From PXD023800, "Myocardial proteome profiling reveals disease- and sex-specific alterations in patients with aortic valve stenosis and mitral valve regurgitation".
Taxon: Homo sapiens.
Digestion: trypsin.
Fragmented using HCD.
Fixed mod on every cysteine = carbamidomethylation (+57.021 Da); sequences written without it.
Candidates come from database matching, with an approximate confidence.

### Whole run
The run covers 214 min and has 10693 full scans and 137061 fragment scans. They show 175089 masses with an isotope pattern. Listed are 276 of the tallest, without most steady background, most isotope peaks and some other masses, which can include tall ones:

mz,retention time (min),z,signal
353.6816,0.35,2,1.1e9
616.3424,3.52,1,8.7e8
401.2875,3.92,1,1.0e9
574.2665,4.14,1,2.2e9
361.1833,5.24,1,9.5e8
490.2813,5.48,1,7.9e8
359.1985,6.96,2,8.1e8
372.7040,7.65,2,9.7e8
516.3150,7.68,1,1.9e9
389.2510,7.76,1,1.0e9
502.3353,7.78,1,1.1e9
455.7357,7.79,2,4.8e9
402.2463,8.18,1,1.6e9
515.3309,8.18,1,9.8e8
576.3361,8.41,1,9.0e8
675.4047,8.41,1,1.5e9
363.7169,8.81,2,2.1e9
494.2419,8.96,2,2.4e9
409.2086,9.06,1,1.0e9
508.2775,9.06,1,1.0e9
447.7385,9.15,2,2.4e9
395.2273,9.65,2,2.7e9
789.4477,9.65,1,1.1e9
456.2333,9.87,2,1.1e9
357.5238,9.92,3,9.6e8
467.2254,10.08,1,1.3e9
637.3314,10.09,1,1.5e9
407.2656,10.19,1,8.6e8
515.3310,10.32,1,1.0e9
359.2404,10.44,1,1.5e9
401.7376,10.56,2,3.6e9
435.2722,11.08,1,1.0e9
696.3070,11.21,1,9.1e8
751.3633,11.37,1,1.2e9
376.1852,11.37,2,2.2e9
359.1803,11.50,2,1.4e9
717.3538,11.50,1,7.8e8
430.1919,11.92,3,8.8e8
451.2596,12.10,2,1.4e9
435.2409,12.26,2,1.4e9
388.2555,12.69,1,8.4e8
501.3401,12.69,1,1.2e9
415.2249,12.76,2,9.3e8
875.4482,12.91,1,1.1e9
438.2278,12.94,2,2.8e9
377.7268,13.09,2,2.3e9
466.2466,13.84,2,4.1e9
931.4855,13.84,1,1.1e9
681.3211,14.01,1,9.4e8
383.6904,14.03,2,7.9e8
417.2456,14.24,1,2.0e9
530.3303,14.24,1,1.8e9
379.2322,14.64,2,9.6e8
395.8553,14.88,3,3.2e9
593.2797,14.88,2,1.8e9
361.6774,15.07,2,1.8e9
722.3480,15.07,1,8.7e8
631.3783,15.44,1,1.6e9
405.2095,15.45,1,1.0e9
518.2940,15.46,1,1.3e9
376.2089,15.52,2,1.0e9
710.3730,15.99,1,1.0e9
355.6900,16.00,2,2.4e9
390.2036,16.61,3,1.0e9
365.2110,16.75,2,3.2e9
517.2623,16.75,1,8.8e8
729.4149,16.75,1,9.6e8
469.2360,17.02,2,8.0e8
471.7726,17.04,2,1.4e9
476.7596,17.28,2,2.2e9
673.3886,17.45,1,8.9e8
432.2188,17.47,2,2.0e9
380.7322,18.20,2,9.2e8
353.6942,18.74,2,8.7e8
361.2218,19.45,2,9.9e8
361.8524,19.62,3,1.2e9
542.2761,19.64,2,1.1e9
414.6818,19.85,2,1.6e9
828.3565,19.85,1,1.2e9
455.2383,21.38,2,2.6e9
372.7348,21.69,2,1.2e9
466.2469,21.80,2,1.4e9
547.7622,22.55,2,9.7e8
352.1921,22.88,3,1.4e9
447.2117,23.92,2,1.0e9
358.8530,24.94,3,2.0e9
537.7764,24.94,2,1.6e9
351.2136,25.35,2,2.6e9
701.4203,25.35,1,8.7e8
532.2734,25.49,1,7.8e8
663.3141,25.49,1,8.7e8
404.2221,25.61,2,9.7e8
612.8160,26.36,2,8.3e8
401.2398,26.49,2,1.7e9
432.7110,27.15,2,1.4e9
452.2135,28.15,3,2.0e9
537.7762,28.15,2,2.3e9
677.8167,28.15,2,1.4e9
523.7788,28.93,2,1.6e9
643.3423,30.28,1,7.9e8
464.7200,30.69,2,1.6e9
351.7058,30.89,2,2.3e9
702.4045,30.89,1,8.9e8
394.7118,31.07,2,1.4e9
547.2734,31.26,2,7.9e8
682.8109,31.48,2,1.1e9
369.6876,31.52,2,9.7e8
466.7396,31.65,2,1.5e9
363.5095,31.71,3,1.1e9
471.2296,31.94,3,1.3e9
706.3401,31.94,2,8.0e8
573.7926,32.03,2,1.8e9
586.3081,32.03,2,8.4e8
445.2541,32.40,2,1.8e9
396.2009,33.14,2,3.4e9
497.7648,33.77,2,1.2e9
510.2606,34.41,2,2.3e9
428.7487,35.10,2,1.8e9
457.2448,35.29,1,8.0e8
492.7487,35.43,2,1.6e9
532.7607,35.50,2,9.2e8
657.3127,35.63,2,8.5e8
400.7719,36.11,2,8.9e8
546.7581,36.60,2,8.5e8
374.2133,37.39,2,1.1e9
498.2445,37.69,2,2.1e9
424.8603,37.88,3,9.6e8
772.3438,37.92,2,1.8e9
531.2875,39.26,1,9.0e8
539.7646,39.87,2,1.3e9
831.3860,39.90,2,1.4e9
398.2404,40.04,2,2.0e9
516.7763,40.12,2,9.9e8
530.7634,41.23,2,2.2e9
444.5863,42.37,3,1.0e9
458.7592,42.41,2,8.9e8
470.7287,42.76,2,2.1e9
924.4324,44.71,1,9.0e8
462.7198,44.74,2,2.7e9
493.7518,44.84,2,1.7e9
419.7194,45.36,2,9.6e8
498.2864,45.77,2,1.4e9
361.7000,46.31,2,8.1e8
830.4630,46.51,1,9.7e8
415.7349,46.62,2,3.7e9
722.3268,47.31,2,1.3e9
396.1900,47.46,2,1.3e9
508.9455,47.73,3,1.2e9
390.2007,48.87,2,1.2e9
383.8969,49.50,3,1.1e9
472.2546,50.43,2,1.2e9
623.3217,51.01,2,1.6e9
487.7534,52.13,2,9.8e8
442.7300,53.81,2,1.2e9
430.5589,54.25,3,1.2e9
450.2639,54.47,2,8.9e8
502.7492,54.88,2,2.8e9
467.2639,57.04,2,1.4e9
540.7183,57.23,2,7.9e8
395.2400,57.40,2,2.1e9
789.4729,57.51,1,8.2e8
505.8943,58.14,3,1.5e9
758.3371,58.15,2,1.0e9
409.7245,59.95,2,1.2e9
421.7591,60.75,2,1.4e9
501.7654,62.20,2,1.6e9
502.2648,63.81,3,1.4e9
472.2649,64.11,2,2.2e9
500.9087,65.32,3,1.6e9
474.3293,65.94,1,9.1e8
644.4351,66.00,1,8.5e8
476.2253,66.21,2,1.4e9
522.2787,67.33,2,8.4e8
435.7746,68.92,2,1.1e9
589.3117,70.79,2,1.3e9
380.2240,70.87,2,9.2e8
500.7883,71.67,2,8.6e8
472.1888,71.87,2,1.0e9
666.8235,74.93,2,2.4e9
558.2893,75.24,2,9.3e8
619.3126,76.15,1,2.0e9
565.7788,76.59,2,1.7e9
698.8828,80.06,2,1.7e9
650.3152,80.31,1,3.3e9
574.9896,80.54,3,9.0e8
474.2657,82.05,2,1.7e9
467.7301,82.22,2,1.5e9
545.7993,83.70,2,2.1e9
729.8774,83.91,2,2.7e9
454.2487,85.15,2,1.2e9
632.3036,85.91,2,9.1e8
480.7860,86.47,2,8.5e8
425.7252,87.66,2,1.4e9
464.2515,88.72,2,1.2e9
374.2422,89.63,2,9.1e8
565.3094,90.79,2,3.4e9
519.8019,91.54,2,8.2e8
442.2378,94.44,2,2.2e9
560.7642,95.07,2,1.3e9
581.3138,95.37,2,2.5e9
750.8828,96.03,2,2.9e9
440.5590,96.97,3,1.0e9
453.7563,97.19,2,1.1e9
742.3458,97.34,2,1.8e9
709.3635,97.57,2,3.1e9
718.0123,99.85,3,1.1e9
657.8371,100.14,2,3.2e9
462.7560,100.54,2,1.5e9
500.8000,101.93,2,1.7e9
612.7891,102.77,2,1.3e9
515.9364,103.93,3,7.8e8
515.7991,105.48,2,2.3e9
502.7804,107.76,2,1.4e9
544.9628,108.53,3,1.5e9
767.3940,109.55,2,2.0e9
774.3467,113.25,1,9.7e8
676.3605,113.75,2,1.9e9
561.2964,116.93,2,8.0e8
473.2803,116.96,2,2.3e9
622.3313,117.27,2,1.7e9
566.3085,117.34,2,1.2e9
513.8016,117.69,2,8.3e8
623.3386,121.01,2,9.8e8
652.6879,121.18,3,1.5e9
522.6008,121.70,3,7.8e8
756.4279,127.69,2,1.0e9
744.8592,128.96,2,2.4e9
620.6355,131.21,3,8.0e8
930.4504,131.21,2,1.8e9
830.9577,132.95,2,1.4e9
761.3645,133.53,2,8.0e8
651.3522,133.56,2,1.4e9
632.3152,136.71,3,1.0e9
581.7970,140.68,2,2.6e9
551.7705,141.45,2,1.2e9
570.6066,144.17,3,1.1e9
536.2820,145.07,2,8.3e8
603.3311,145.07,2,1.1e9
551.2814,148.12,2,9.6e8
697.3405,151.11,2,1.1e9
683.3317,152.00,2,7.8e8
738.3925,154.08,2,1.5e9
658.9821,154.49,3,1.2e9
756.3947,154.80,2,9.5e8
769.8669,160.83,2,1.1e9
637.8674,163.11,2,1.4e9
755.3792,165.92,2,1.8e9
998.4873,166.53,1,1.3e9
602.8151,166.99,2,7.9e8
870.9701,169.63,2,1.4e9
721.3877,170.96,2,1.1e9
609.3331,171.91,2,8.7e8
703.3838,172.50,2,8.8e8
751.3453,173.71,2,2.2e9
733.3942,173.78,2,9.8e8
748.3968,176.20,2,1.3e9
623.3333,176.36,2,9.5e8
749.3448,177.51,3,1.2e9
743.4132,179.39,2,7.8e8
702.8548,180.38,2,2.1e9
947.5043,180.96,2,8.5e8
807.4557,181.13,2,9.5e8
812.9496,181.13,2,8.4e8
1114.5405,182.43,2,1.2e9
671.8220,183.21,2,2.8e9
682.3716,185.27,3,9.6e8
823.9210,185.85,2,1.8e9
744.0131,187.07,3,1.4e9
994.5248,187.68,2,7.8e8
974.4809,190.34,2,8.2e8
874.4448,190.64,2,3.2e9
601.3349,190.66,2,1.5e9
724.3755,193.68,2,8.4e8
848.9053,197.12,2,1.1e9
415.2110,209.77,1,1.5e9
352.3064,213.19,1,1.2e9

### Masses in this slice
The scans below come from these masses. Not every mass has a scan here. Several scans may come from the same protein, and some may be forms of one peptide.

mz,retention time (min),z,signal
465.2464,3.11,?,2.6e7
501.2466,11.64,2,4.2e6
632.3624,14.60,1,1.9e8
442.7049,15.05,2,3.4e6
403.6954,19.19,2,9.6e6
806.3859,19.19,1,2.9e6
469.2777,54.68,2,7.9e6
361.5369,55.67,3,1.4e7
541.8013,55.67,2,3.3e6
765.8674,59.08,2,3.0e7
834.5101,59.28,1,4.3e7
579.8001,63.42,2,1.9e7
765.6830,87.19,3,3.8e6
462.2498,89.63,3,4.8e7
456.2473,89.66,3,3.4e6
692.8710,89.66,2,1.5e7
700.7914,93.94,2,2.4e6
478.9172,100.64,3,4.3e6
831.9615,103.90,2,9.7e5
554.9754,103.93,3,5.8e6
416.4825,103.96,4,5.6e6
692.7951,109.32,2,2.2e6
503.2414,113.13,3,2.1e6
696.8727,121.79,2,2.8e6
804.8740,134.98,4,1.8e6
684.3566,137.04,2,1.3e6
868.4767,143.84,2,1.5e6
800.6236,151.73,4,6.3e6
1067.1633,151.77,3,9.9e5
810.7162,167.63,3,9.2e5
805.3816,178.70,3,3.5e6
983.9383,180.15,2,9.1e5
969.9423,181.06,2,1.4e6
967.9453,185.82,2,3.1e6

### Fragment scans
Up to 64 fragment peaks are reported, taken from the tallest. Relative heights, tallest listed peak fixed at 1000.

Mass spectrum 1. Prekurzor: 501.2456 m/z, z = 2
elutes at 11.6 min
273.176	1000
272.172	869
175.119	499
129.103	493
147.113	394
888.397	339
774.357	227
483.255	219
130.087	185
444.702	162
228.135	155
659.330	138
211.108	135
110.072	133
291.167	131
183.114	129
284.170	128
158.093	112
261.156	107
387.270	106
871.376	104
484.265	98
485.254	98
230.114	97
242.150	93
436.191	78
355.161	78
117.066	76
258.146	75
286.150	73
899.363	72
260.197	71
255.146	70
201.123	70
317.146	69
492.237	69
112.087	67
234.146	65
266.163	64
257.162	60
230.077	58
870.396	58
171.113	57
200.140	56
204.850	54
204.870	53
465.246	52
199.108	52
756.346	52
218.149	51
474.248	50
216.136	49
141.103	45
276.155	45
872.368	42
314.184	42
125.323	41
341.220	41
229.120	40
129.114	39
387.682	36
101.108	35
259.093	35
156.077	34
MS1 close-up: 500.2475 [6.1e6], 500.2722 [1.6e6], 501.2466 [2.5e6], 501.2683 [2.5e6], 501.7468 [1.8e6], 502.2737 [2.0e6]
Suggested sequence: INDGQW(+3.99)HK, highly likely
Protein: Laminin subunit alpha-2 (LAMA2, P24043)
What each peak is: imm. K (101.108) | imm. H (110.072) | y1-H2O (129.103) | y1-NH3 (130.087) | y1 (147.113) | a2 (200.140) | b2-NH3 (211.108) | b2 (228.135) | y2-H2O (266.163) | y2 (284.170) | y6++ (387.682) | y7-NH3++ (436.191) | y7++ (444.702) | y3 (474.248) | prec-H2O++ (492.237) | y5 (659.330) | y6-H2O (756.346) | y6 (774.357) | y7-H2O (870.396) | y7-NH3 (871.376) | y7 (888.397)

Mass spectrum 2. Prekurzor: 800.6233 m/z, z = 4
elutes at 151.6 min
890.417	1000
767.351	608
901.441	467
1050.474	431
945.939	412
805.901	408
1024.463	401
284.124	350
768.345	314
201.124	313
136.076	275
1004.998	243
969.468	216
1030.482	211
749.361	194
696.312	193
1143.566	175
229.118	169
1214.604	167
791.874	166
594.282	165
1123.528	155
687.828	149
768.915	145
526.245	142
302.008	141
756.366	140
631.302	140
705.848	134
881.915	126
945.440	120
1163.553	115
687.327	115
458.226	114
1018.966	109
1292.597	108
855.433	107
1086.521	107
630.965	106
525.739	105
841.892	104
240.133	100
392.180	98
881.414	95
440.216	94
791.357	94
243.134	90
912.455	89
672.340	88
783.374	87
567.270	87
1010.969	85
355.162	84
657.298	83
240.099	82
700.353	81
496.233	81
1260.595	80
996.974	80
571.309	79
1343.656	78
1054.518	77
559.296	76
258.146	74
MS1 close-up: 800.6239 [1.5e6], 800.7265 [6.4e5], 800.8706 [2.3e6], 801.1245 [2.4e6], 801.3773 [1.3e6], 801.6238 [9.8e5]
Suggested sequence: NLHMAEAPADLEQPTSSFHVGTCFANAQR, almost certain
Protein: Laminin subunit alpha-2 (LAMA2, P24043)
What each peak is: int(DL-CO) (201.124) | int(DL) (229.118) | int(APA) (240.133) | int(LE) (243.134) | int(VGT) (258.146) | int(PAD) (284.124) | int(EQP) (355.162) | b4 (496.233) | b10++ (525.739) | y5 (559.296) | b5 (567.270) | int(PTSSFH) (657.298) | b6 (696.312) | b7 (767.351) | y14++ (791.357) | y15++ (841.892) | y16-H2O++ (881.414) | y16-NH3++ (881.915) | y16++ (890.417) | y17-H2O++ (945.440) | y17-NH3++ (945.939) | y18++ (1018.966) | y9 (1024.463) | b10 (1050.474) | y10 (1123.528) | b11 (1163.553) | y11 (1260.595) | b12 (1292.597)

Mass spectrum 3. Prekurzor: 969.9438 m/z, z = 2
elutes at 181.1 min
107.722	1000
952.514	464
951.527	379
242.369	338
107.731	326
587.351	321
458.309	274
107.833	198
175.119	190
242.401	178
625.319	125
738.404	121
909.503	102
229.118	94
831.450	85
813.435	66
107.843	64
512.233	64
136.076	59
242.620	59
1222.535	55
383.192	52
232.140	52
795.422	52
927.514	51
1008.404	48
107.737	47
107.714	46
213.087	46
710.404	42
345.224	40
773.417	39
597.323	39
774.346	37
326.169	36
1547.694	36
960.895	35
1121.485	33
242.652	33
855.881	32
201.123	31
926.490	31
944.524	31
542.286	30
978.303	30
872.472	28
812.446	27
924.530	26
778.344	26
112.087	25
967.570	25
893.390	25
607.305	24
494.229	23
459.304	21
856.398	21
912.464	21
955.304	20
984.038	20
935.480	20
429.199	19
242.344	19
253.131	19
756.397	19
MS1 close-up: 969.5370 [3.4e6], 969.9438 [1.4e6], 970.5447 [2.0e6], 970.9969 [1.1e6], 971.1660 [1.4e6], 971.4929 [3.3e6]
Suggested sequence: VEYPDLTIDDSYW(+3.99)YR, less likely
Protein: Laminin subunit alpha-2 (LAMA2, P24043), if the peptide is right
What each peak is: imm. R-NH3 (112.087) | imm. Y (136.076) | y1 (175.119) | a2 (201.123) | b2 (229.118) | y12++ (774.346) | y5 (778.344) | y13++ (855.881) | y6 (893.390) | y7 (1008.404) | y8 (1121.485) | y9 (1222.535) | y12 (1547.694)

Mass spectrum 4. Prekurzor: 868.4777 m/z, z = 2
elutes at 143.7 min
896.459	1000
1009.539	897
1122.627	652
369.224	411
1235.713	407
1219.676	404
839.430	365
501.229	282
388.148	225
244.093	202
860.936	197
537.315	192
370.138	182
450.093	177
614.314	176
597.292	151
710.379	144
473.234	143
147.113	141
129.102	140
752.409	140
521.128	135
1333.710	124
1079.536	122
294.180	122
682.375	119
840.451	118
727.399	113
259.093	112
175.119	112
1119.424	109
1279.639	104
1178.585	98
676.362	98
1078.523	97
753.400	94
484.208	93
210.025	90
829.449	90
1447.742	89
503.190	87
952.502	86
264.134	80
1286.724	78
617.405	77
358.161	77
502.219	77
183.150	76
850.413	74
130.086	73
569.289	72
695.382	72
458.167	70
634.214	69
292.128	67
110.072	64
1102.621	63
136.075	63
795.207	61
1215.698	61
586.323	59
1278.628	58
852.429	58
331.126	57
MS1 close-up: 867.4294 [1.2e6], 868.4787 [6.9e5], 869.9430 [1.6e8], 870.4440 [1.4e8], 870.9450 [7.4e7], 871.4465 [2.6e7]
Suggested sequence: NESGIILLGSGGTPAPPR, highly likely
Protein: Laminin subunit alpha-2 (LAMA2, P24043)
What each peak is: y1 (175.119) | b2 (244.093) | b3 (331.126) | y3 (369.224) | b4-H2O (370.138) | b4 (388.148) | a5 (473.234) | b5-NH3 (484.208) | b5 (501.229) | y5 (537.315) | a6 (586.323) | b6-NH3 (597.292) | b6 (614.314) | y7 (695.382) | b7-NH3 (710.379) | b7 (727.399) | y8 (752.409) | y9 (839.430) | y10 (896.459) | y11 (1009.539) | y12 (1122.627) | y13 (1235.713) | b16-NH3 (1447.742)

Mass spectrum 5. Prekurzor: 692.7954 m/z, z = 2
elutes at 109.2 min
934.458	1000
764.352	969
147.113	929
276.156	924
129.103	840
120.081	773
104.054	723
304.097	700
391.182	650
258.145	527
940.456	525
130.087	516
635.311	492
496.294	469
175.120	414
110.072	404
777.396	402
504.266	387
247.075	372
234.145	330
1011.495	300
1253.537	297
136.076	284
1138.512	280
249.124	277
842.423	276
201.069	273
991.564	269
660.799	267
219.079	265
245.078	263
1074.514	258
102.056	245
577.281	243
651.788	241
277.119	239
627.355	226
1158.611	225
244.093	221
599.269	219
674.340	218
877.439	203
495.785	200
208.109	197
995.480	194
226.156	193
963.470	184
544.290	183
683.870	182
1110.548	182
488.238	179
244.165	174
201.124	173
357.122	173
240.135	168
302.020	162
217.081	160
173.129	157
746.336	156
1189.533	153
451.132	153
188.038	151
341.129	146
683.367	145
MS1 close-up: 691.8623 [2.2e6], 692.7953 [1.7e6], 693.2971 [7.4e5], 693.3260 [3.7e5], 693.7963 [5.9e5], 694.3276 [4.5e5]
Suggested sequence: MDGM(+15.99)GIEMIDEK, almost certain
Protein: Laminin subunit alpha-2 (LAMA2, P24043)
What each peak is: imm. E (102.056) | imm. M (104.054) | y1-H2O (129.103) | y1-NH3 (130.087) | y1 (147.113) | int(DE-CO) (217.081) | a2 (219.079) | int(DE) (245.078) | b2 (247.075) | y2-H2O (258.145) | y2 (276.156) | b3 (304.097) | y3 (391.182) | b4 (451.132) | y4 (504.266) | y5 (635.311) | prec-CH4SO++ (660.799) | y6-H2O (746.336) | y6 (764.352) | y7 (877.439) | y8 (934.458) | y10-CH4SO (1074.514) | y10 (1138.512) | y11 (1253.537)
Another precursor seems to contribute: ENMAYTVECLR [z=2] - y1 (175.120) | b2 (244.093) | y4 (577.281) | y6 (777.396) | y7 (940.456) | y8 (1011.495)

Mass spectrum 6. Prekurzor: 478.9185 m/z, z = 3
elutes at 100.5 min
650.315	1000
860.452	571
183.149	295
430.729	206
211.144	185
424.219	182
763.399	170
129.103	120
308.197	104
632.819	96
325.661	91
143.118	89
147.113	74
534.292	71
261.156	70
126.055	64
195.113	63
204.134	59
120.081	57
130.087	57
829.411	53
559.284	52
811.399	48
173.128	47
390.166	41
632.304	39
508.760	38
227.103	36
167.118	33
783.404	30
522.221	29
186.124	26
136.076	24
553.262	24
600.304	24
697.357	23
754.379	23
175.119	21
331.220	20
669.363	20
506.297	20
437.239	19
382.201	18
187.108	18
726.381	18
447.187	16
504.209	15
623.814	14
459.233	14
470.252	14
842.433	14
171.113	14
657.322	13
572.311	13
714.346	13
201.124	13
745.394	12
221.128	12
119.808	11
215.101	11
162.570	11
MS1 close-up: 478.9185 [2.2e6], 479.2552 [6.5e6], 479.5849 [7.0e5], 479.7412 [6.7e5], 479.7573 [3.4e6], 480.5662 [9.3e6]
Suggested sequence: GIFTVQVDEN(+0.98)RR, more likely than not or GIFTVQ(+0.98)VDENRR, less likely
The doubt is over which residue is modified.
Protein: Laminin subunit alpha-2 (LAMA2, P24043)
What each peak is under the best match: imm. F (120.081) | a2 (143.118) | b2 (171.113) | y1 (175.119) | y2 (331.220) | y8++ (508.760) | y9++ (559.284) | y10-H2O++ (623.814) | y10++ (632.819) | b8 (860.452)

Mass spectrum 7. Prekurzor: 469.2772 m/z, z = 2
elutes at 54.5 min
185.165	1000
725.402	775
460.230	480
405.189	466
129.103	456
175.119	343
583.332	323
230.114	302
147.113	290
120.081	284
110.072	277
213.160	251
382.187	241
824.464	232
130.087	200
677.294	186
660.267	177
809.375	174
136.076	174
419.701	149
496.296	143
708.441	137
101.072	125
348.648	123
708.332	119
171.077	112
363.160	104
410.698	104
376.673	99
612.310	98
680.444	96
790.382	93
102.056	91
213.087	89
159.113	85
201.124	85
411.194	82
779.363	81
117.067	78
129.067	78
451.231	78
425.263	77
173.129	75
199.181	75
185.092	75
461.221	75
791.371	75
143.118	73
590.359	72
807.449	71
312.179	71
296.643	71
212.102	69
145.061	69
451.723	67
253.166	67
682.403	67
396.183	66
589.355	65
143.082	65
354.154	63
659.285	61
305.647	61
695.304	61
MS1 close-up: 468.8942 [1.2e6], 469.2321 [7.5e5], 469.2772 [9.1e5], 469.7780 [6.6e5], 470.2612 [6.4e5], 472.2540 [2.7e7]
Suggested sequence: IVIRPEPN, highly likely
Protein: Laminin subunit alpha-2 (LAMA2, P24043)
What each peak is: imm. E (102.056) | a2 (185.165) | y2-H2O (212.102) | y2-NH3 (213.087) | b2 (213.160) | y2 (230.114) | y5 (612.310) | a6 (680.444) | b6 (708.441) | y6 (725.402) | y7 (824.464)

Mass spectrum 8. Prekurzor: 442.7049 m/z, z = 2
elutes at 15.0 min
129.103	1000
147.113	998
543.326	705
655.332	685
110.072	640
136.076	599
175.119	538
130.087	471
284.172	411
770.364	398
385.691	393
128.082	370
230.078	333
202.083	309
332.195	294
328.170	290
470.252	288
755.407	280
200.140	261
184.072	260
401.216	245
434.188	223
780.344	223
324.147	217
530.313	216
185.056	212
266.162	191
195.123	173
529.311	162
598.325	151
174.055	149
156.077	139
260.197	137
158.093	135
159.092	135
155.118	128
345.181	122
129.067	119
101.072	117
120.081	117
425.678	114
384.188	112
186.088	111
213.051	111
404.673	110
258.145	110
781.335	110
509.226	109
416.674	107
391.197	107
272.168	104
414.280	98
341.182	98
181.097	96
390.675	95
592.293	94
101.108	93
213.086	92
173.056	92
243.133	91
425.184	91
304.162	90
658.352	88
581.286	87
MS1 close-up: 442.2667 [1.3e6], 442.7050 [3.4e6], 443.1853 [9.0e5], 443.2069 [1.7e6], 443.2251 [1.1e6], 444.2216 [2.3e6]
Suggested sequence: NDGQWHK, almost certain
Protein: Laminin subunit alpha-2 (LAMA2, P24043)
What each peak is: imm. Q (101.072) | imm. K (101.108) | imm. H (110.072) | y1-H2O (129.103) | y1-NH3 (130.087) | y1 (147.113) | imm. W (159.092) | a2 (202.083) | b2-NH3 (213.051) | b2 (230.078) | y2-H2O (266.162) | y2 (284.172) | y5++ (328.170) | prec-NH3++ (434.188) | y3 (470.252) | int(GQWH) (509.226) | y4-NH3 (581.286) | y5 (655.332) | y6 (770.364)

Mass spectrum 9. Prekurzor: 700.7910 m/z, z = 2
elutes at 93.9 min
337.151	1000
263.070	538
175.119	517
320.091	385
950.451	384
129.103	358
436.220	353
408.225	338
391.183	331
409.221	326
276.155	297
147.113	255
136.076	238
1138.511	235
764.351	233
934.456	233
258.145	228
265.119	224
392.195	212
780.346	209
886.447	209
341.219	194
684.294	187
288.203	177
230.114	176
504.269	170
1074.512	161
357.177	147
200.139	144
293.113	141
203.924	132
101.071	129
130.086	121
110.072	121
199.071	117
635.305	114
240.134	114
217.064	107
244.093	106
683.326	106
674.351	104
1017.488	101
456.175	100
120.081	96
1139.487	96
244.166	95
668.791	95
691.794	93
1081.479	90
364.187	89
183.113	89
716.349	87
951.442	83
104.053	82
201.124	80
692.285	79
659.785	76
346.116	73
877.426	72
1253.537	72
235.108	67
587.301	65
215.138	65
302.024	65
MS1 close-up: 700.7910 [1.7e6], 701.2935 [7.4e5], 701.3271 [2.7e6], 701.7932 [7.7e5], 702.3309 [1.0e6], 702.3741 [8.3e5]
Compared with scan 5, this peptide measures about 15.99 Da heavier. The peaks in common include scan 5's y3, y4, y5, y6, y7, y8, y10 and y11. Shifted by that mass: scan 5's b2 to 263.070, b3 to 320.091.
Suggested sequence: M(+15.99)DGM(+15.99)GIEMIDEK, highly likely or M(+15.99)DGMGIEM(+15.99)IDEK, less likely
The doubt is over which residue is modified.
Protein: Laminin subunit alpha-2 (LAMA2, P24043)
What each peak is under the best match: imm. M (104.053) | y1-H2O (129.103) | y1-NH3 (130.086) | y1 (147.113) | b2-CH4SO (199.071) | y2-H2O (258.145) | b2 (263.070) | y2 (276.155) | b3 (320.091) | y3 (391.183) | y4 (504.269) | y5 (635.305) | prec-CH4SO++ (668.791) | prec-NH3++ (692.285) | y6 (764.351) | y7 (877.426) | y8 (934.456) | y9-CH4SO (1017.488) | y10-CH4SO (1074.512) | y9 (1081.479) | y10 (1138.511) | y11 (1253.537)

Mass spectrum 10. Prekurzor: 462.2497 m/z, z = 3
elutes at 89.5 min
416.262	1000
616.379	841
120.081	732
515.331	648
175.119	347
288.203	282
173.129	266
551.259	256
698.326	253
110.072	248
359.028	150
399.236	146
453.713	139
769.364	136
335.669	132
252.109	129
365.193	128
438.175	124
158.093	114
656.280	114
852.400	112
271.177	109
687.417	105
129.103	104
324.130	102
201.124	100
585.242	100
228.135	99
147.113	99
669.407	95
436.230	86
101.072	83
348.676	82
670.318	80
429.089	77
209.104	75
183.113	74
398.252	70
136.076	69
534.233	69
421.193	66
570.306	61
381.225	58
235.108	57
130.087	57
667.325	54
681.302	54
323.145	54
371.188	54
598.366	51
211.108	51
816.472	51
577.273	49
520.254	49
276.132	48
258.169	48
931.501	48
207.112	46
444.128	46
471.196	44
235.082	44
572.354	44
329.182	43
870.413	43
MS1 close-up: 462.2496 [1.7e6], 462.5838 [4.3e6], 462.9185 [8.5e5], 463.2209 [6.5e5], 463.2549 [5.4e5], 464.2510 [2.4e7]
Suggested sequence: INHADFATVQLR, almost certain
Protein: Laminin subunit alpha-2 (LAMA2, P24043)
What each peak is: imm. Q (101.072) | imm. H (110.072) | imm. F (120.081) | y1-NH3 (158.093) | int(TV-CO) (173.129) | y1 (175.119) | int(TV-H2O) (183.113) | int(TV) (201.124) | int(HA) (209.104) | b2-NH3 (211.108) | b2 (228.135) | int(NH) (252.109) | y4++ (258.169) | y2-NH3 (271.177) | b5++ (276.132) | y2 (288.203) | int(NHA) (323.145) | int(HAD) (324.130) | int(TVQ) (329.182) | b3 (365.193) | y3-H2O (398.252) | y3-NH3 (399.236) | y3 (416.262) | b4 (436.230) | int(NHAD) (438.175) | int(HADF) (471.196) | y4 (515.331) | b5-NH3 (534.233) | b5 (551.259) | y10-H2O++ (570.306) | y5-H2O (598.366) | y5 (616.379) | y6-H2O (669.407) | b6-NH3 (681.302) | y6 (687.417) | b6 (698.326) | b7 (769.364) | y7-H2O (816.472) | b8-H2O (852.400) | b8 (870.413) | y8-H2O (931.501)

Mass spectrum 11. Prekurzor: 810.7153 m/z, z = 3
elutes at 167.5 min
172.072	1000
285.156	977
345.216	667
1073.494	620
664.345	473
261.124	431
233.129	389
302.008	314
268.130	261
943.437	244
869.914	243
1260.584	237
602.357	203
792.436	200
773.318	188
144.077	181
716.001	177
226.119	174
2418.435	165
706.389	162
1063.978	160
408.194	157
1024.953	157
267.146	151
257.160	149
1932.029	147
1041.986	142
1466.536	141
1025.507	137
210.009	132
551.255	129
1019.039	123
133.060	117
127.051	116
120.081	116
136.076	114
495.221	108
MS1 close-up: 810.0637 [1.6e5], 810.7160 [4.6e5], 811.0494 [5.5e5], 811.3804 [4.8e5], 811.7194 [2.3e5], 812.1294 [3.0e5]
Suggested sequence: NGLPYFSYDLGSGDTHTM(+15.99)IPTK, highly likely
Protein: Laminin subunit alpha-2 (LAMA2, P24043)
What each peak is: imm. F (120.081) | imm. Y (136.076) | a2 (144.077) | b2 (172.072) | int(PY-CO) (233.129) | a3 (257.160) | int(PY) (261.124) | b3-H2O (267.146) | b3-NH3 (268.130) | b3 (285.156) | y3 (345.216) | int(PYF) (408.194) | int(PYFS) (495.221) | y6 (706.389) | y19+++ (716.001) | int(PYFSYD) (773.318) | y16++ (869.914) | y17++ (943.437) | y18++ (1024.953) | y19++ (1073.494) | y12 (1260.584)

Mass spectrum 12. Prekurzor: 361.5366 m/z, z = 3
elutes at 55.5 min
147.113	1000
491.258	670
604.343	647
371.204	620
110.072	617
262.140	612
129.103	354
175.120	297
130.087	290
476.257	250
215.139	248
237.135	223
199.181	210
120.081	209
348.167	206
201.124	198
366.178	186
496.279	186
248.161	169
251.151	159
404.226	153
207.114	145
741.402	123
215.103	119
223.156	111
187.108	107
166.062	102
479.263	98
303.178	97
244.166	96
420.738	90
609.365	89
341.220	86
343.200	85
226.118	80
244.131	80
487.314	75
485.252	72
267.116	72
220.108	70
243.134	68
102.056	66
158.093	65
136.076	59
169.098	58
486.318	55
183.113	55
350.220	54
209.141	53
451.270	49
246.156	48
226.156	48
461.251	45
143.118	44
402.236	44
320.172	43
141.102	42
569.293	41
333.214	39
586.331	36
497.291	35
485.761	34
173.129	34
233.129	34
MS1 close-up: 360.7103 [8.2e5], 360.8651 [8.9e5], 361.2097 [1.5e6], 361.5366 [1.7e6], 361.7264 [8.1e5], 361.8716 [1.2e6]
Suggested sequence: LEVHLSTGAR, almost certain
Protein: Laminin subunit alpha-2 (LAMA2, P24043)
What each peak is: imm. E (102.056) | imm. H (110.072) | y1-NH3 (158.093) | int(LS-CO) (173.129) | y1 (175.120) | int(LS-H2O) (183.113) | int(LS) (201.124) | int(VH-CO) (209.141) | a2 (215.139) | int(HL-CO) (223.156) | int(VH) (237.135) | b2 (243.134) | y2 (246.156) | int(HL) (251.151) | y3 (303.178) | int(EVH-H2O) (348.167) | int(VHL) (350.220) | int(EVH) (366.178) | y7++ (371.204) | y4 (404.226) | y8++ (420.738) | a4 (451.270) | b4-H2O (461.251) | y9-H2O++ (476.257) | b4 (479.263) | y5 (491.258) | y6-H2O (586.331) | y6 (604.343) | y7 (741.402)

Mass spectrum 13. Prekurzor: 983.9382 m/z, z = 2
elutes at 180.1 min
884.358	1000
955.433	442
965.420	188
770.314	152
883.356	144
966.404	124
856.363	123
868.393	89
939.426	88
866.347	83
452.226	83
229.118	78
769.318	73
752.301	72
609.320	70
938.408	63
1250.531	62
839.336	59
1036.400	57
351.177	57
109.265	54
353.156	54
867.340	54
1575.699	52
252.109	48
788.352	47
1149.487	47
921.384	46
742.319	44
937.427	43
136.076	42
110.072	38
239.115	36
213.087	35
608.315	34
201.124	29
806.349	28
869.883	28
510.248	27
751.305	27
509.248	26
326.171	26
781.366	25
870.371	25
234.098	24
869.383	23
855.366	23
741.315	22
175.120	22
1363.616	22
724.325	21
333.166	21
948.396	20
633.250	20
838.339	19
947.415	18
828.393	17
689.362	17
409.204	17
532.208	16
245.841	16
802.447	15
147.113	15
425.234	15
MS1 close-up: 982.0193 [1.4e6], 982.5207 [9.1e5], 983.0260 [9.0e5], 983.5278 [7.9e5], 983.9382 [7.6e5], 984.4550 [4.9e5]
Suggested sequence: VEYPDLTIDDSYW(+31.99)YR, less likely
Protein: Laminin subunit alpha-2 (LAMA2, P24043), if the peptide is right
What each peak is: imm. Y (136.076) | y1 (175.120) | a2 (201.124) | b2 (229.118) | y12++ (788.352) | y5 (806.349) | y13++ (869.883) | y7 (1036.400) | y8 (1149.487) | y9 (1250.531) | y10 (1363.616) | y12 (1575.699)

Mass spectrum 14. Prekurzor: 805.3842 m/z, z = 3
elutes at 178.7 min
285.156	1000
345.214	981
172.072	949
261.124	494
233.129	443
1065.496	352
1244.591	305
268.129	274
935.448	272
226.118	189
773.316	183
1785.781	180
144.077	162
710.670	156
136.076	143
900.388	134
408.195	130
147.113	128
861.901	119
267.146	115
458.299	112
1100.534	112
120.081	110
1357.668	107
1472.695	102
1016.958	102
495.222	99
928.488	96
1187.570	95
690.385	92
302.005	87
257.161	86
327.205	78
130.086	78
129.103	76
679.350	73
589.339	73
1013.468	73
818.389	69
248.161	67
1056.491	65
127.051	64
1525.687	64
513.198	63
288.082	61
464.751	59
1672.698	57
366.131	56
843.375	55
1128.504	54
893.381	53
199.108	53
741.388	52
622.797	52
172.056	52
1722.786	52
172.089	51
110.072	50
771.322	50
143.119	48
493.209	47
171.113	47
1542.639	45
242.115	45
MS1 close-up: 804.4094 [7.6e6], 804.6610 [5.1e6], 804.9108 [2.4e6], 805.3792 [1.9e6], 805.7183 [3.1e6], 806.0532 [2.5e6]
Relative to scan 11, the neutral mass is about 15.99 Da lighter. Shared peaks include that scan's b2, b3 and y3. Moved by the same mass, divided by the ion's charge: scan 11's y6 to 690.385, y12 to 1244.591, y16++ to 861.901, y17++ to 935.448, y18++ to 1016.958.
Suggested sequence: NGLPYFSYDLGSGDTHTMIPTK, almost certain
Protein: Laminin subunit alpha-2 (LAMA2, P24043)
What each peak is: imm. H (110.072) | imm. F (120.081) | y1-H2O (129.103) | y1-NH3 (130.086) | imm. Y (136.076) | int(GL-CO) (143.119) | a2 (144.077) | y1 (147.113) | int(GL) (171.113) | b2 (172.072) | int(PT) (199.108) | int(PY-CO) (233.129) | y2 (248.161) | a3 (257.161) | int(PY) (261.124) | b3-H2O (267.146) | b3-NH3 (268.129) | b3 (285.156) | y3-H2O (327.205) | y3 (345.214) | int(SYD) (366.131) | y4 (458.299) | y8++ (464.751) | int(PYFS) (495.222) | int(FSYD) (513.198) | y5 (589.339) | y12++ (622.797) | y13++ (679.350) | y6 (690.385) | y19+++ (710.670) | int(PYFSYD) (773.316) | y15++ (818.389) | y16++ (861.901) | y8 (928.488) | y17++ (935.448) | y18++ (1016.958) | y19-H2O++ (1056.491) | y19++ (1065.496) | y10 (1100.534) | y11 (1187.570) | y12 (1244.591) | y13 (1357.668) | y14 (1472.695) | y16 (1722.786)

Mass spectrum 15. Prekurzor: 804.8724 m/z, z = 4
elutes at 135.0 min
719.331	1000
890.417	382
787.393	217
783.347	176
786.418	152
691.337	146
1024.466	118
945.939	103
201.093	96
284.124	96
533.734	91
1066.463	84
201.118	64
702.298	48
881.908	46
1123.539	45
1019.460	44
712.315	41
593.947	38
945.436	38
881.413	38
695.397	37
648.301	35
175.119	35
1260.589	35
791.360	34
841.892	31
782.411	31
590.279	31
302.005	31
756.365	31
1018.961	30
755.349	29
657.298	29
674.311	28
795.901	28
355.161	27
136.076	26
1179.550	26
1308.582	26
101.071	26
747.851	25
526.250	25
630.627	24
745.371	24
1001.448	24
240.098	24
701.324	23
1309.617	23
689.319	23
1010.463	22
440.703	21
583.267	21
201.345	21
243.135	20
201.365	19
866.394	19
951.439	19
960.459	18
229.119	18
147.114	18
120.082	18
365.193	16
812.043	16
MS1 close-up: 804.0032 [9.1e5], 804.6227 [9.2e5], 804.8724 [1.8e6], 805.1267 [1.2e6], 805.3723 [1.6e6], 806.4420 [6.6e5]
Suggested sequence: NLHM(+15.99)AEAPADLEQPTSSFHVGTCFANAQR with an M+1 precursor, highly likely
Protein: Laminin subunit alpha-2 (LAMA2, P24043)
What each peak is: imm. Q (101.071) | imm. F (120.082) | y1 (175.119) | int(PAD) (284.124) | int(EQP) (355.161) | b3 (365.193) | b8++ (440.703) | int(PADLE) (526.250) | b10++ (533.734) | b5 (583.267) | b11++ (590.279) | y16+++ (593.947) | int(PTSSFH) (657.298) | b6 (712.315) | y13++ (747.851) | a7 (755.349) | b7 (783.347) | y14++ (791.360) | y15++ (841.892) | y7 (866.394) | y16-H2O++ (881.413) | y16-NH3++ (881.908) | y16++ (890.417) | y17-H2O++ (945.436) | y17-NH3++ (945.939) | b9 (951.439) | y18-NH3++ (1010.463) | y18++ (1018.961) | y18++ isotope (1019.460) | y9 (1024.466) | b10 (1066.463) | y10 (1123.539) | b11 (1179.550) | y11 (1260.589) | b12 (1308.582)

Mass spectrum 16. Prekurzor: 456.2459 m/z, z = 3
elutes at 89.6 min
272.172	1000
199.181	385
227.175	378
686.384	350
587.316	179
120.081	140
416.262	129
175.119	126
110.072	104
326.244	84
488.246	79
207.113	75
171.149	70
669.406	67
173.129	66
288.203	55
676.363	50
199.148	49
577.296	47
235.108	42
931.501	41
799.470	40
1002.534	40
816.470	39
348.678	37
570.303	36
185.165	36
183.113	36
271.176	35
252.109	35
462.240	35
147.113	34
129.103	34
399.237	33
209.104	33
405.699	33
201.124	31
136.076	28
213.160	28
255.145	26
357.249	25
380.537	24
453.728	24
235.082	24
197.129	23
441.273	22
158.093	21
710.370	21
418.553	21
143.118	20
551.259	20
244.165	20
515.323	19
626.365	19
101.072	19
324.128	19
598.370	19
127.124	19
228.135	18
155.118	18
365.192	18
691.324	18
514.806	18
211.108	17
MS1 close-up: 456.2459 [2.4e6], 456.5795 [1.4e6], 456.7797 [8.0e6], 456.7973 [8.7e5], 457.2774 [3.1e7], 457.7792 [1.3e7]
Against scan 10, the neutral mass is about 18.01 Da lighter. Recurring here: scan 10's b2, b3, b5, y1, y2, y3 and y4. Shifted by that mass: scan 10's y5 to 598.370, y6 to 669.406.
Suggested sequence: INHADFAT(-18.01)VQLR, highly likely
Protein: Laminin subunit alpha-2 (LAMA2, P24043)
What each peak is: imm. Q (101.072) | imm. H (110.072) | imm. F (120.081) | y1-NH3 (158.093) | y1 (175.119) | b2-NH3 (211.108) | b2 (228.135) | y2-NH3 (271.176) | y2 (288.203) | int(HAD) (324.128) | b3 (365.192) | y10+++ (380.537) | y3-NH3 (399.237) | y3 (416.262) | y11+++ (418.553) | y4 (515.323) | b5 (551.259) | y10++ (570.303) | y5 (598.370) | y6 (669.406) | y7 (816.470) | y8 (931.501) | y9 (1002.534)

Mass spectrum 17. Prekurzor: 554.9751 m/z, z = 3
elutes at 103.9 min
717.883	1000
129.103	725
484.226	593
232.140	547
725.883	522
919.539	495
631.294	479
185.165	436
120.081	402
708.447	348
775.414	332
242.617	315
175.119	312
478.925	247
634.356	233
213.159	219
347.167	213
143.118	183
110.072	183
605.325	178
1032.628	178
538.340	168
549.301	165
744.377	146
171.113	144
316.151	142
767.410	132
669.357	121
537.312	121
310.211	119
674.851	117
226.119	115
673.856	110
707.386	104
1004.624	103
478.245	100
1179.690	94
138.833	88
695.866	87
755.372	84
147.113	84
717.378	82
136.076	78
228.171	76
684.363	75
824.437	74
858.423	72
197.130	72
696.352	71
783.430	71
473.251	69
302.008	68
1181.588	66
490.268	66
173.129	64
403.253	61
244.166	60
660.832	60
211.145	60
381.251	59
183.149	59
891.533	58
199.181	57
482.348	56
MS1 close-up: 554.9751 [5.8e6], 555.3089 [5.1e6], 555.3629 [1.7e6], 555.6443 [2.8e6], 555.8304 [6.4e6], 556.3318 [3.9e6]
Suggested sequence: IVIRPEPNLFHDGR, almost certain
Protein: Laminin subunit alpha-2 (LAMA2, P24043)
What each peak is: imm. H (110.072) | imm. F (120.081) | y1 (175.119) | a2 (185.165) | b2 (213.159) | y2 (232.140) | y4++ (242.617) | y5++ (316.151) | y3 (347.167) | b7++ (403.253) | y8++ (478.245) | b4 (482.348) | y4 (484.226) | prec-NH3+++ (549.301) | y5 (631.294) | y11-NH3++ (660.832) | b12-H2O++ (707.386) | b6 (708.447) | y12-NH3++ (717.378) | y12++ (725.883) | y6 (744.377) | y13++ (775.414) | y7 (858.423) | b8 (919.539) | a9 (1004.624) | b9 (1032.628) | b10 (1179.690) | y10 (1181.588)

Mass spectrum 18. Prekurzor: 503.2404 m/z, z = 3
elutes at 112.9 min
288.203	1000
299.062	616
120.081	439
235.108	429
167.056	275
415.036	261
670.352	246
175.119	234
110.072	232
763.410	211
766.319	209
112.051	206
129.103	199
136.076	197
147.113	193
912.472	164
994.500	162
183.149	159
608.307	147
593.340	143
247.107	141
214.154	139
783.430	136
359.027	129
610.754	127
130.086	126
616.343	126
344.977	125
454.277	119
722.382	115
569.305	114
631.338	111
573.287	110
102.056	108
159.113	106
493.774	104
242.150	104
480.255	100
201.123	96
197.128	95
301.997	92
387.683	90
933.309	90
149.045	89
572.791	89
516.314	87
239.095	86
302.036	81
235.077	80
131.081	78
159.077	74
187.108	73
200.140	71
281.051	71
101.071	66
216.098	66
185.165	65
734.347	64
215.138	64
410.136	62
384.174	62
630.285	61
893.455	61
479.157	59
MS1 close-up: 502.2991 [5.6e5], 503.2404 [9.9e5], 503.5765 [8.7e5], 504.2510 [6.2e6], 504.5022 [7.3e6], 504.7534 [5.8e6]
Suggested sequence: DFM(+15.99)SVELTDGHIK, almost certain
Protein: Laminin subunit alpha-2 (LAMA2, P24043)
What each peak is: imm. E (102.056) | imm. H (110.072) | imm. F (120.081) | y1-H2O (129.103) | y1-NH3 (130.086) | y1 (147.113) | a2 (235.108) | b3 (410.136) | y4 (454.277) | b4-H2O (479.157) | y5 (569.305) | y6 (670.352) | y7 (783.430) | y8 (912.472)

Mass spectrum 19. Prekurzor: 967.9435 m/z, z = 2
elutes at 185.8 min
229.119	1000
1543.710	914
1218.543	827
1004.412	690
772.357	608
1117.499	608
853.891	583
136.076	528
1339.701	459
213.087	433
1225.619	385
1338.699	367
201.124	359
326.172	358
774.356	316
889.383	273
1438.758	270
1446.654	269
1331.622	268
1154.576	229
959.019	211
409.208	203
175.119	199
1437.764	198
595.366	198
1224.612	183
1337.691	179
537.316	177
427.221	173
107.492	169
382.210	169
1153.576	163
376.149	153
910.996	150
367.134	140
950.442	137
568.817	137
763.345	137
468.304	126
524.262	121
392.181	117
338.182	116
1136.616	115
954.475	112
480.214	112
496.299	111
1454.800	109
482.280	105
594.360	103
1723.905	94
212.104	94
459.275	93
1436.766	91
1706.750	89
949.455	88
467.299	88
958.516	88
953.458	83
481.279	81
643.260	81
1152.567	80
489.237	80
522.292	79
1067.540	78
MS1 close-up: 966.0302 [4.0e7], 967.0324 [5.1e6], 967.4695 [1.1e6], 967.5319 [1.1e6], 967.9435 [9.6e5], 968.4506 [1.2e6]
Suggested sequence: VEYPDLTIDDSYWYR, almost certain
Protein: Laminin subunit alpha-2 (LAMA2, P24043)
What each peak is: imm. Y (136.076) | y1 (175.119) | a2 (201.124) | int(PD) (213.087) | b2 (229.119) | int(PDL) (326.172) | y2 (338.182) | int(YPD) (376.149) | b3 (392.181) | int(PDLT) (427.221) | b4 (489.237) | y3 (524.262) | y12-H2O++ (763.345) | y12++ (772.357) | y5 (774.356) | y13++ (853.891) | y6 (889.383) | y7 (1004.412) | y8 (1117.499) | y9 (1218.543) | y10 (1331.622) | y11 (1446.654) | y12 (1543.710)

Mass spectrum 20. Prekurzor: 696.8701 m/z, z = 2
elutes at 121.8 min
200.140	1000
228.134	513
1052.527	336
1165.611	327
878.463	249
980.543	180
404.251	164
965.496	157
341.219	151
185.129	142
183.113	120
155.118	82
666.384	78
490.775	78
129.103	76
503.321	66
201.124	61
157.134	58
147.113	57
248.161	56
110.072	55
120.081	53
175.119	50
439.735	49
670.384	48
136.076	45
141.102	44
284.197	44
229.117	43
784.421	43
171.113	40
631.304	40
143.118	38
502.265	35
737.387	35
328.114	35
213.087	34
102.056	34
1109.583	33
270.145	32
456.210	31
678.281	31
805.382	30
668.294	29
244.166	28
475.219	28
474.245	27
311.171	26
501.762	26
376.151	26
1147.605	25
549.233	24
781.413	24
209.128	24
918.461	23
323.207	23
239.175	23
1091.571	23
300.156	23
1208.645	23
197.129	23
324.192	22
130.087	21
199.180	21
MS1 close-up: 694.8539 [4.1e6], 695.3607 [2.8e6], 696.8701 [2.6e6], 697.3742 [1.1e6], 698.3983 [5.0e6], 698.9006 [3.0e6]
Suggested sequence: NILSSPDYVGVTK, almost certain
Protein: Laminin subunit alpha-2 (LAMA2, P24043)
What each peak is: y1-H2O (129.103) | y1-NH3 (130.087) | imm. Y (136.076) | y1 (147.113) | int(LS-H2O) (183.113) | a2 (200.140) | int(LS) (201.124) | int(PD) (213.087) | b2 (228.134) | y2 (248.161) | b3-H2O (323.207) | b3-NH3 (324.192) | b3 (341.219) | int(PDY) (376.151) | y4 (404.251) | y8++ (439.735) | y9-H2O++ (474.245) | int(PDYV) (475.219) | y5 (503.321) | y6 (666.384) | y7 (781.413) | y8 (878.463) | y9 (965.496) | y10 (1052.527) | y11-H2O (1147.605) | y11 (1165.611)

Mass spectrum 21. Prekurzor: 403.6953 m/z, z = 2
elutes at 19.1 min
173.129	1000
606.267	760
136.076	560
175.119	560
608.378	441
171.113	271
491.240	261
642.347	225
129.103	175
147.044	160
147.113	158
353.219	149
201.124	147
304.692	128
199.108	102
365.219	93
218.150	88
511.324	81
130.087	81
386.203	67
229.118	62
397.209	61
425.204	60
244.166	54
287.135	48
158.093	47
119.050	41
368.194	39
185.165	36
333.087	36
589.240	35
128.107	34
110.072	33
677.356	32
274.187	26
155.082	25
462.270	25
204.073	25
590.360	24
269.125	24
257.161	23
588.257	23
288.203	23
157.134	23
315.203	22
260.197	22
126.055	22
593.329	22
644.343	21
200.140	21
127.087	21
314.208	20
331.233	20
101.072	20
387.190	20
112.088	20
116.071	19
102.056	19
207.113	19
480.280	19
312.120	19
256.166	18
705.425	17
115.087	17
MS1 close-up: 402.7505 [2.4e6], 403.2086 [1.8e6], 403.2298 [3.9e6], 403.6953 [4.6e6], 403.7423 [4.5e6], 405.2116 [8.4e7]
Suggested sequence: SIDGCVR, highly likely
Protein: Laminin subunit alpha-2 (LAMA2, P24043)
What each peak is: imm. R-NH3 (112.088) | y1-NH3 (158.093) | a2 (173.129) | y1 (175.119) | b2 (201.124) | int(ID) (229.118) | y2-NH3 (257.161) | y2 (274.187) | int(DGC) (333.087) | y4 (491.240) | y5-H2O (588.257) | y5-NH3 (589.240) | y5 (606.267)

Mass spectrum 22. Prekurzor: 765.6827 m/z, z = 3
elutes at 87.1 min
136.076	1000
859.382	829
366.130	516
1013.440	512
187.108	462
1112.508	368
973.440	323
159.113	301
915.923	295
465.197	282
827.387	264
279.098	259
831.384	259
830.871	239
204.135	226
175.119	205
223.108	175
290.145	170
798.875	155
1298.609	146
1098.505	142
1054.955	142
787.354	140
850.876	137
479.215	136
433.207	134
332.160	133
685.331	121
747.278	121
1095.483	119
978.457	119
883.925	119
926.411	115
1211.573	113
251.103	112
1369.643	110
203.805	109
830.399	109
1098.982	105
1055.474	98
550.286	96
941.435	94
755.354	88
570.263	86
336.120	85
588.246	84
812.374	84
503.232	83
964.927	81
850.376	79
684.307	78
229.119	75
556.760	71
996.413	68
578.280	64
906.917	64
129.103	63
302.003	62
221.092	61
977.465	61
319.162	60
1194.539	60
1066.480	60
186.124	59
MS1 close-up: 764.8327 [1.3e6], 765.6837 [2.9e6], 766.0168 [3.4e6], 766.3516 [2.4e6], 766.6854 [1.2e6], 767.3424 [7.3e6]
Suggested sequence: VSYDLGSGM(+15.99)ASVVSNQNHNDGK, almost certain
Protein: Laminin subunit alpha-2 (LAMA2, P24043)
What each peak is: y1-H2O (129.103) | imm. Y (136.076) | a2 (159.113) | y2-H2O (186.124) | b2 (187.108) | y2 (204.135) | int(SY-CO) (223.108) | int(DL) (229.119) | int(SY) (251.103) | int(YD) (279.098) | y3 (319.162) | b3-H2O (332.160) | int(SYD) (366.130) | y4 (433.207) | b4 (465.197) | int(SYDL) (479.215) | a5 (550.286) | y10++ (556.760) | y5 (570.263) | b5 (578.280) | y6 (684.307) | y13++ (685.331) | y15-CH4SO++ (755.354) | y15++ (787.354) | y16-CH4SO++ (798.875) | y7 (812.374) | y17-CH4SO++ (827.387) | y16++ (830.871) | y17-H2O++ (850.376) | y17-NH3++ (850.876) | y17++ (859.382) | y18-CH4SO++ (883.925) | y18-H2O++ (906.917) | y18++ (915.923) | y19-CH4SO++ (941.435) | y19-NH3++ (964.927) | y19++ (973.440) | y9-NH3 (996.413) | y9 (1013.440) | y20++ (1054.955) | y10-NH3 (1095.483) | y10 (1112.508) | y11-NH3 (1194.539) | y11 (1211.573) | y12 (1298.609) | b14 (1369.643)

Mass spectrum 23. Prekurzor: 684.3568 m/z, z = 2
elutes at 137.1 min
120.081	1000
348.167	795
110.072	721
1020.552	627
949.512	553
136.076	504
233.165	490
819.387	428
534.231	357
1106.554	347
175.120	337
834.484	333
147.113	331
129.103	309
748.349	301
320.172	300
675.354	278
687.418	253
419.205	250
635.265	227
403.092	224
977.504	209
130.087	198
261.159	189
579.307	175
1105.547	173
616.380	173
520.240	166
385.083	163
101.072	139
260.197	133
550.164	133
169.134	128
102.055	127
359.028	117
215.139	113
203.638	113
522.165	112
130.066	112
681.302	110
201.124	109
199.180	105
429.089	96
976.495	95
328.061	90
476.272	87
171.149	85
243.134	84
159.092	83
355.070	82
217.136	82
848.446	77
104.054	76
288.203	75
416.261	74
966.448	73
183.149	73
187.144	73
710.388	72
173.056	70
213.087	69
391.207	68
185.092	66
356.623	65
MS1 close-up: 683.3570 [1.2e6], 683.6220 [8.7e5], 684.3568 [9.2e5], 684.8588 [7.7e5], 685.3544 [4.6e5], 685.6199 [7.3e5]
Against scan 10, the neutral mass is about 17.03 Da lighter. The peaks in common include that scan's y1, y2, y3, y5 and y6. Moved by the same mass: scan 10's b3 to 348.167, b4 to 419.205, b5 to 534.231, b6 to 681.302.
Suggested sequence: IN(-17.03)HADFATVQLR, more likely than not
Protein: Laminin subunit alpha-2 (LAMA2, P24043), if the peptide is right
What each peak is: imm. Q (101.072) | imm. H (110.072) | imm. F (120.081) | y1 (175.120) | int(TV) (201.124) | y2 (288.203) | a3 (320.172) | b3 (348.167) | a4 (391.207) | y3 (416.261) | b4 (419.205) | b5 (534.231) | y10++ (579.307) | y5 (616.380) | prec-H2O++ (675.354) | b6 (681.302) | y6 (687.418) | y7 (834.484) | y8 (949.512) | y9 (1020.552)

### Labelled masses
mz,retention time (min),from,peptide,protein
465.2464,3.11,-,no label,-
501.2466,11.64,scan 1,INDGQW(+3.99)HK,LAMA2
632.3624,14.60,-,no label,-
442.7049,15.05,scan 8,NDGQWHK,LAMA2
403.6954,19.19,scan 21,SIDGCVR,LAMA2
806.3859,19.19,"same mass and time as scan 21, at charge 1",SIDGCVR,LAMA2
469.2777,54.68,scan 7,IVIRPEPN,LAMA2
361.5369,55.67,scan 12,LEVHLSTGAR,LAMA2
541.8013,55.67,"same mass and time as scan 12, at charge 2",LEVHLSTGAR,LAMA2
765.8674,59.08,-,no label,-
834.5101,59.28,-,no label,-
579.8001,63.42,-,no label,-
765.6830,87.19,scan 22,VSYDLGSGM(+15.99)ASVVSNQNHNDGK,LAMA2
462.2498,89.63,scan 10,INHADFATVQLR,LAMA2
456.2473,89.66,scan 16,INHADFAT(-18.01)VQLR,LAMA2
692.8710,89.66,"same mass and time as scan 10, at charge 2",INHADFATVQLR,LAMA2
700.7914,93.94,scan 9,M(+15.99)DGM(+15.99)GIEMIDEK (site uncertain),LAMA2
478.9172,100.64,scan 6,GIFTVQVDEN(+0.98)RR (site uncertain),LAMA2
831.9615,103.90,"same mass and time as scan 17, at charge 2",IVIRPEPNLFHDGR,LAMA2
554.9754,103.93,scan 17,IVIRPEPNLFHDGR,LAMA2
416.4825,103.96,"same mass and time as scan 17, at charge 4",IVIRPEPNLFHDGR,LAMA2
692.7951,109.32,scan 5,MDGM(+15.99)GIEMIDEK,LAMA2
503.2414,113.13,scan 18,DFM(+15.99)SVELTDGHIK,LAMA2
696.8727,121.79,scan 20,NILSSPDYVGVTK,LAMA2
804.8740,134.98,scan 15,NLHM(+15.99)AEAPADLEQPTSSFHVGTCFANAQR with an M+1 precursor,LAMA2
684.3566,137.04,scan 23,IN(-17.03)HADFATVQLR (uncertain),"LAMA2, if the peptide is right"
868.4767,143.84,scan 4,NESGIILLGSGGTPAPPR,LAMA2
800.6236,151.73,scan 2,NLHMAEAPADLEQPTSSFHVGTCFANAQR,LAMA2
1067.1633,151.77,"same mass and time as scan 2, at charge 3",NLHMAEAPADLEQPTSSFHVGTCFANAQR,LAMA2
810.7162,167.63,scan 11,NGLPYFSYDLGSGDTHTM(+15.99)IPTK,LAMA2
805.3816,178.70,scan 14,NGLPYFSYDLGSGDTHTMIPTK,LAMA2
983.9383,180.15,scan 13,VEYPDLTIDDSYW(+31.99)YR (only a guess),"LAMA2, if the peptide is right"
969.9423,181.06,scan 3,VEYPDLTIDDSYW(+3.99)YR (only a guess),"LAMA2, if the peptide is right"
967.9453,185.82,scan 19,VEYPDLTIDDSYWYR,LAMA2

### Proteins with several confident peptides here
- Scans 1, 2, 4, 5, 6, 7, 8, 9, 10, 11, 12, 14, 15, 16, 17, 18, 19, 20, 21 and 22: 16 peptides of Laminin subunit alpha-2 (LAMA2, P24043). These scans cover residues 2217-2231, 2387-2421, 2507-2519, 2558-2575, 2595-2604, 2609-2622, 2633-2644, 2808-2849, 2905-2940 and 2985-2996 of its 3122 residues. Scans 3, 13 and 23 may belong here too.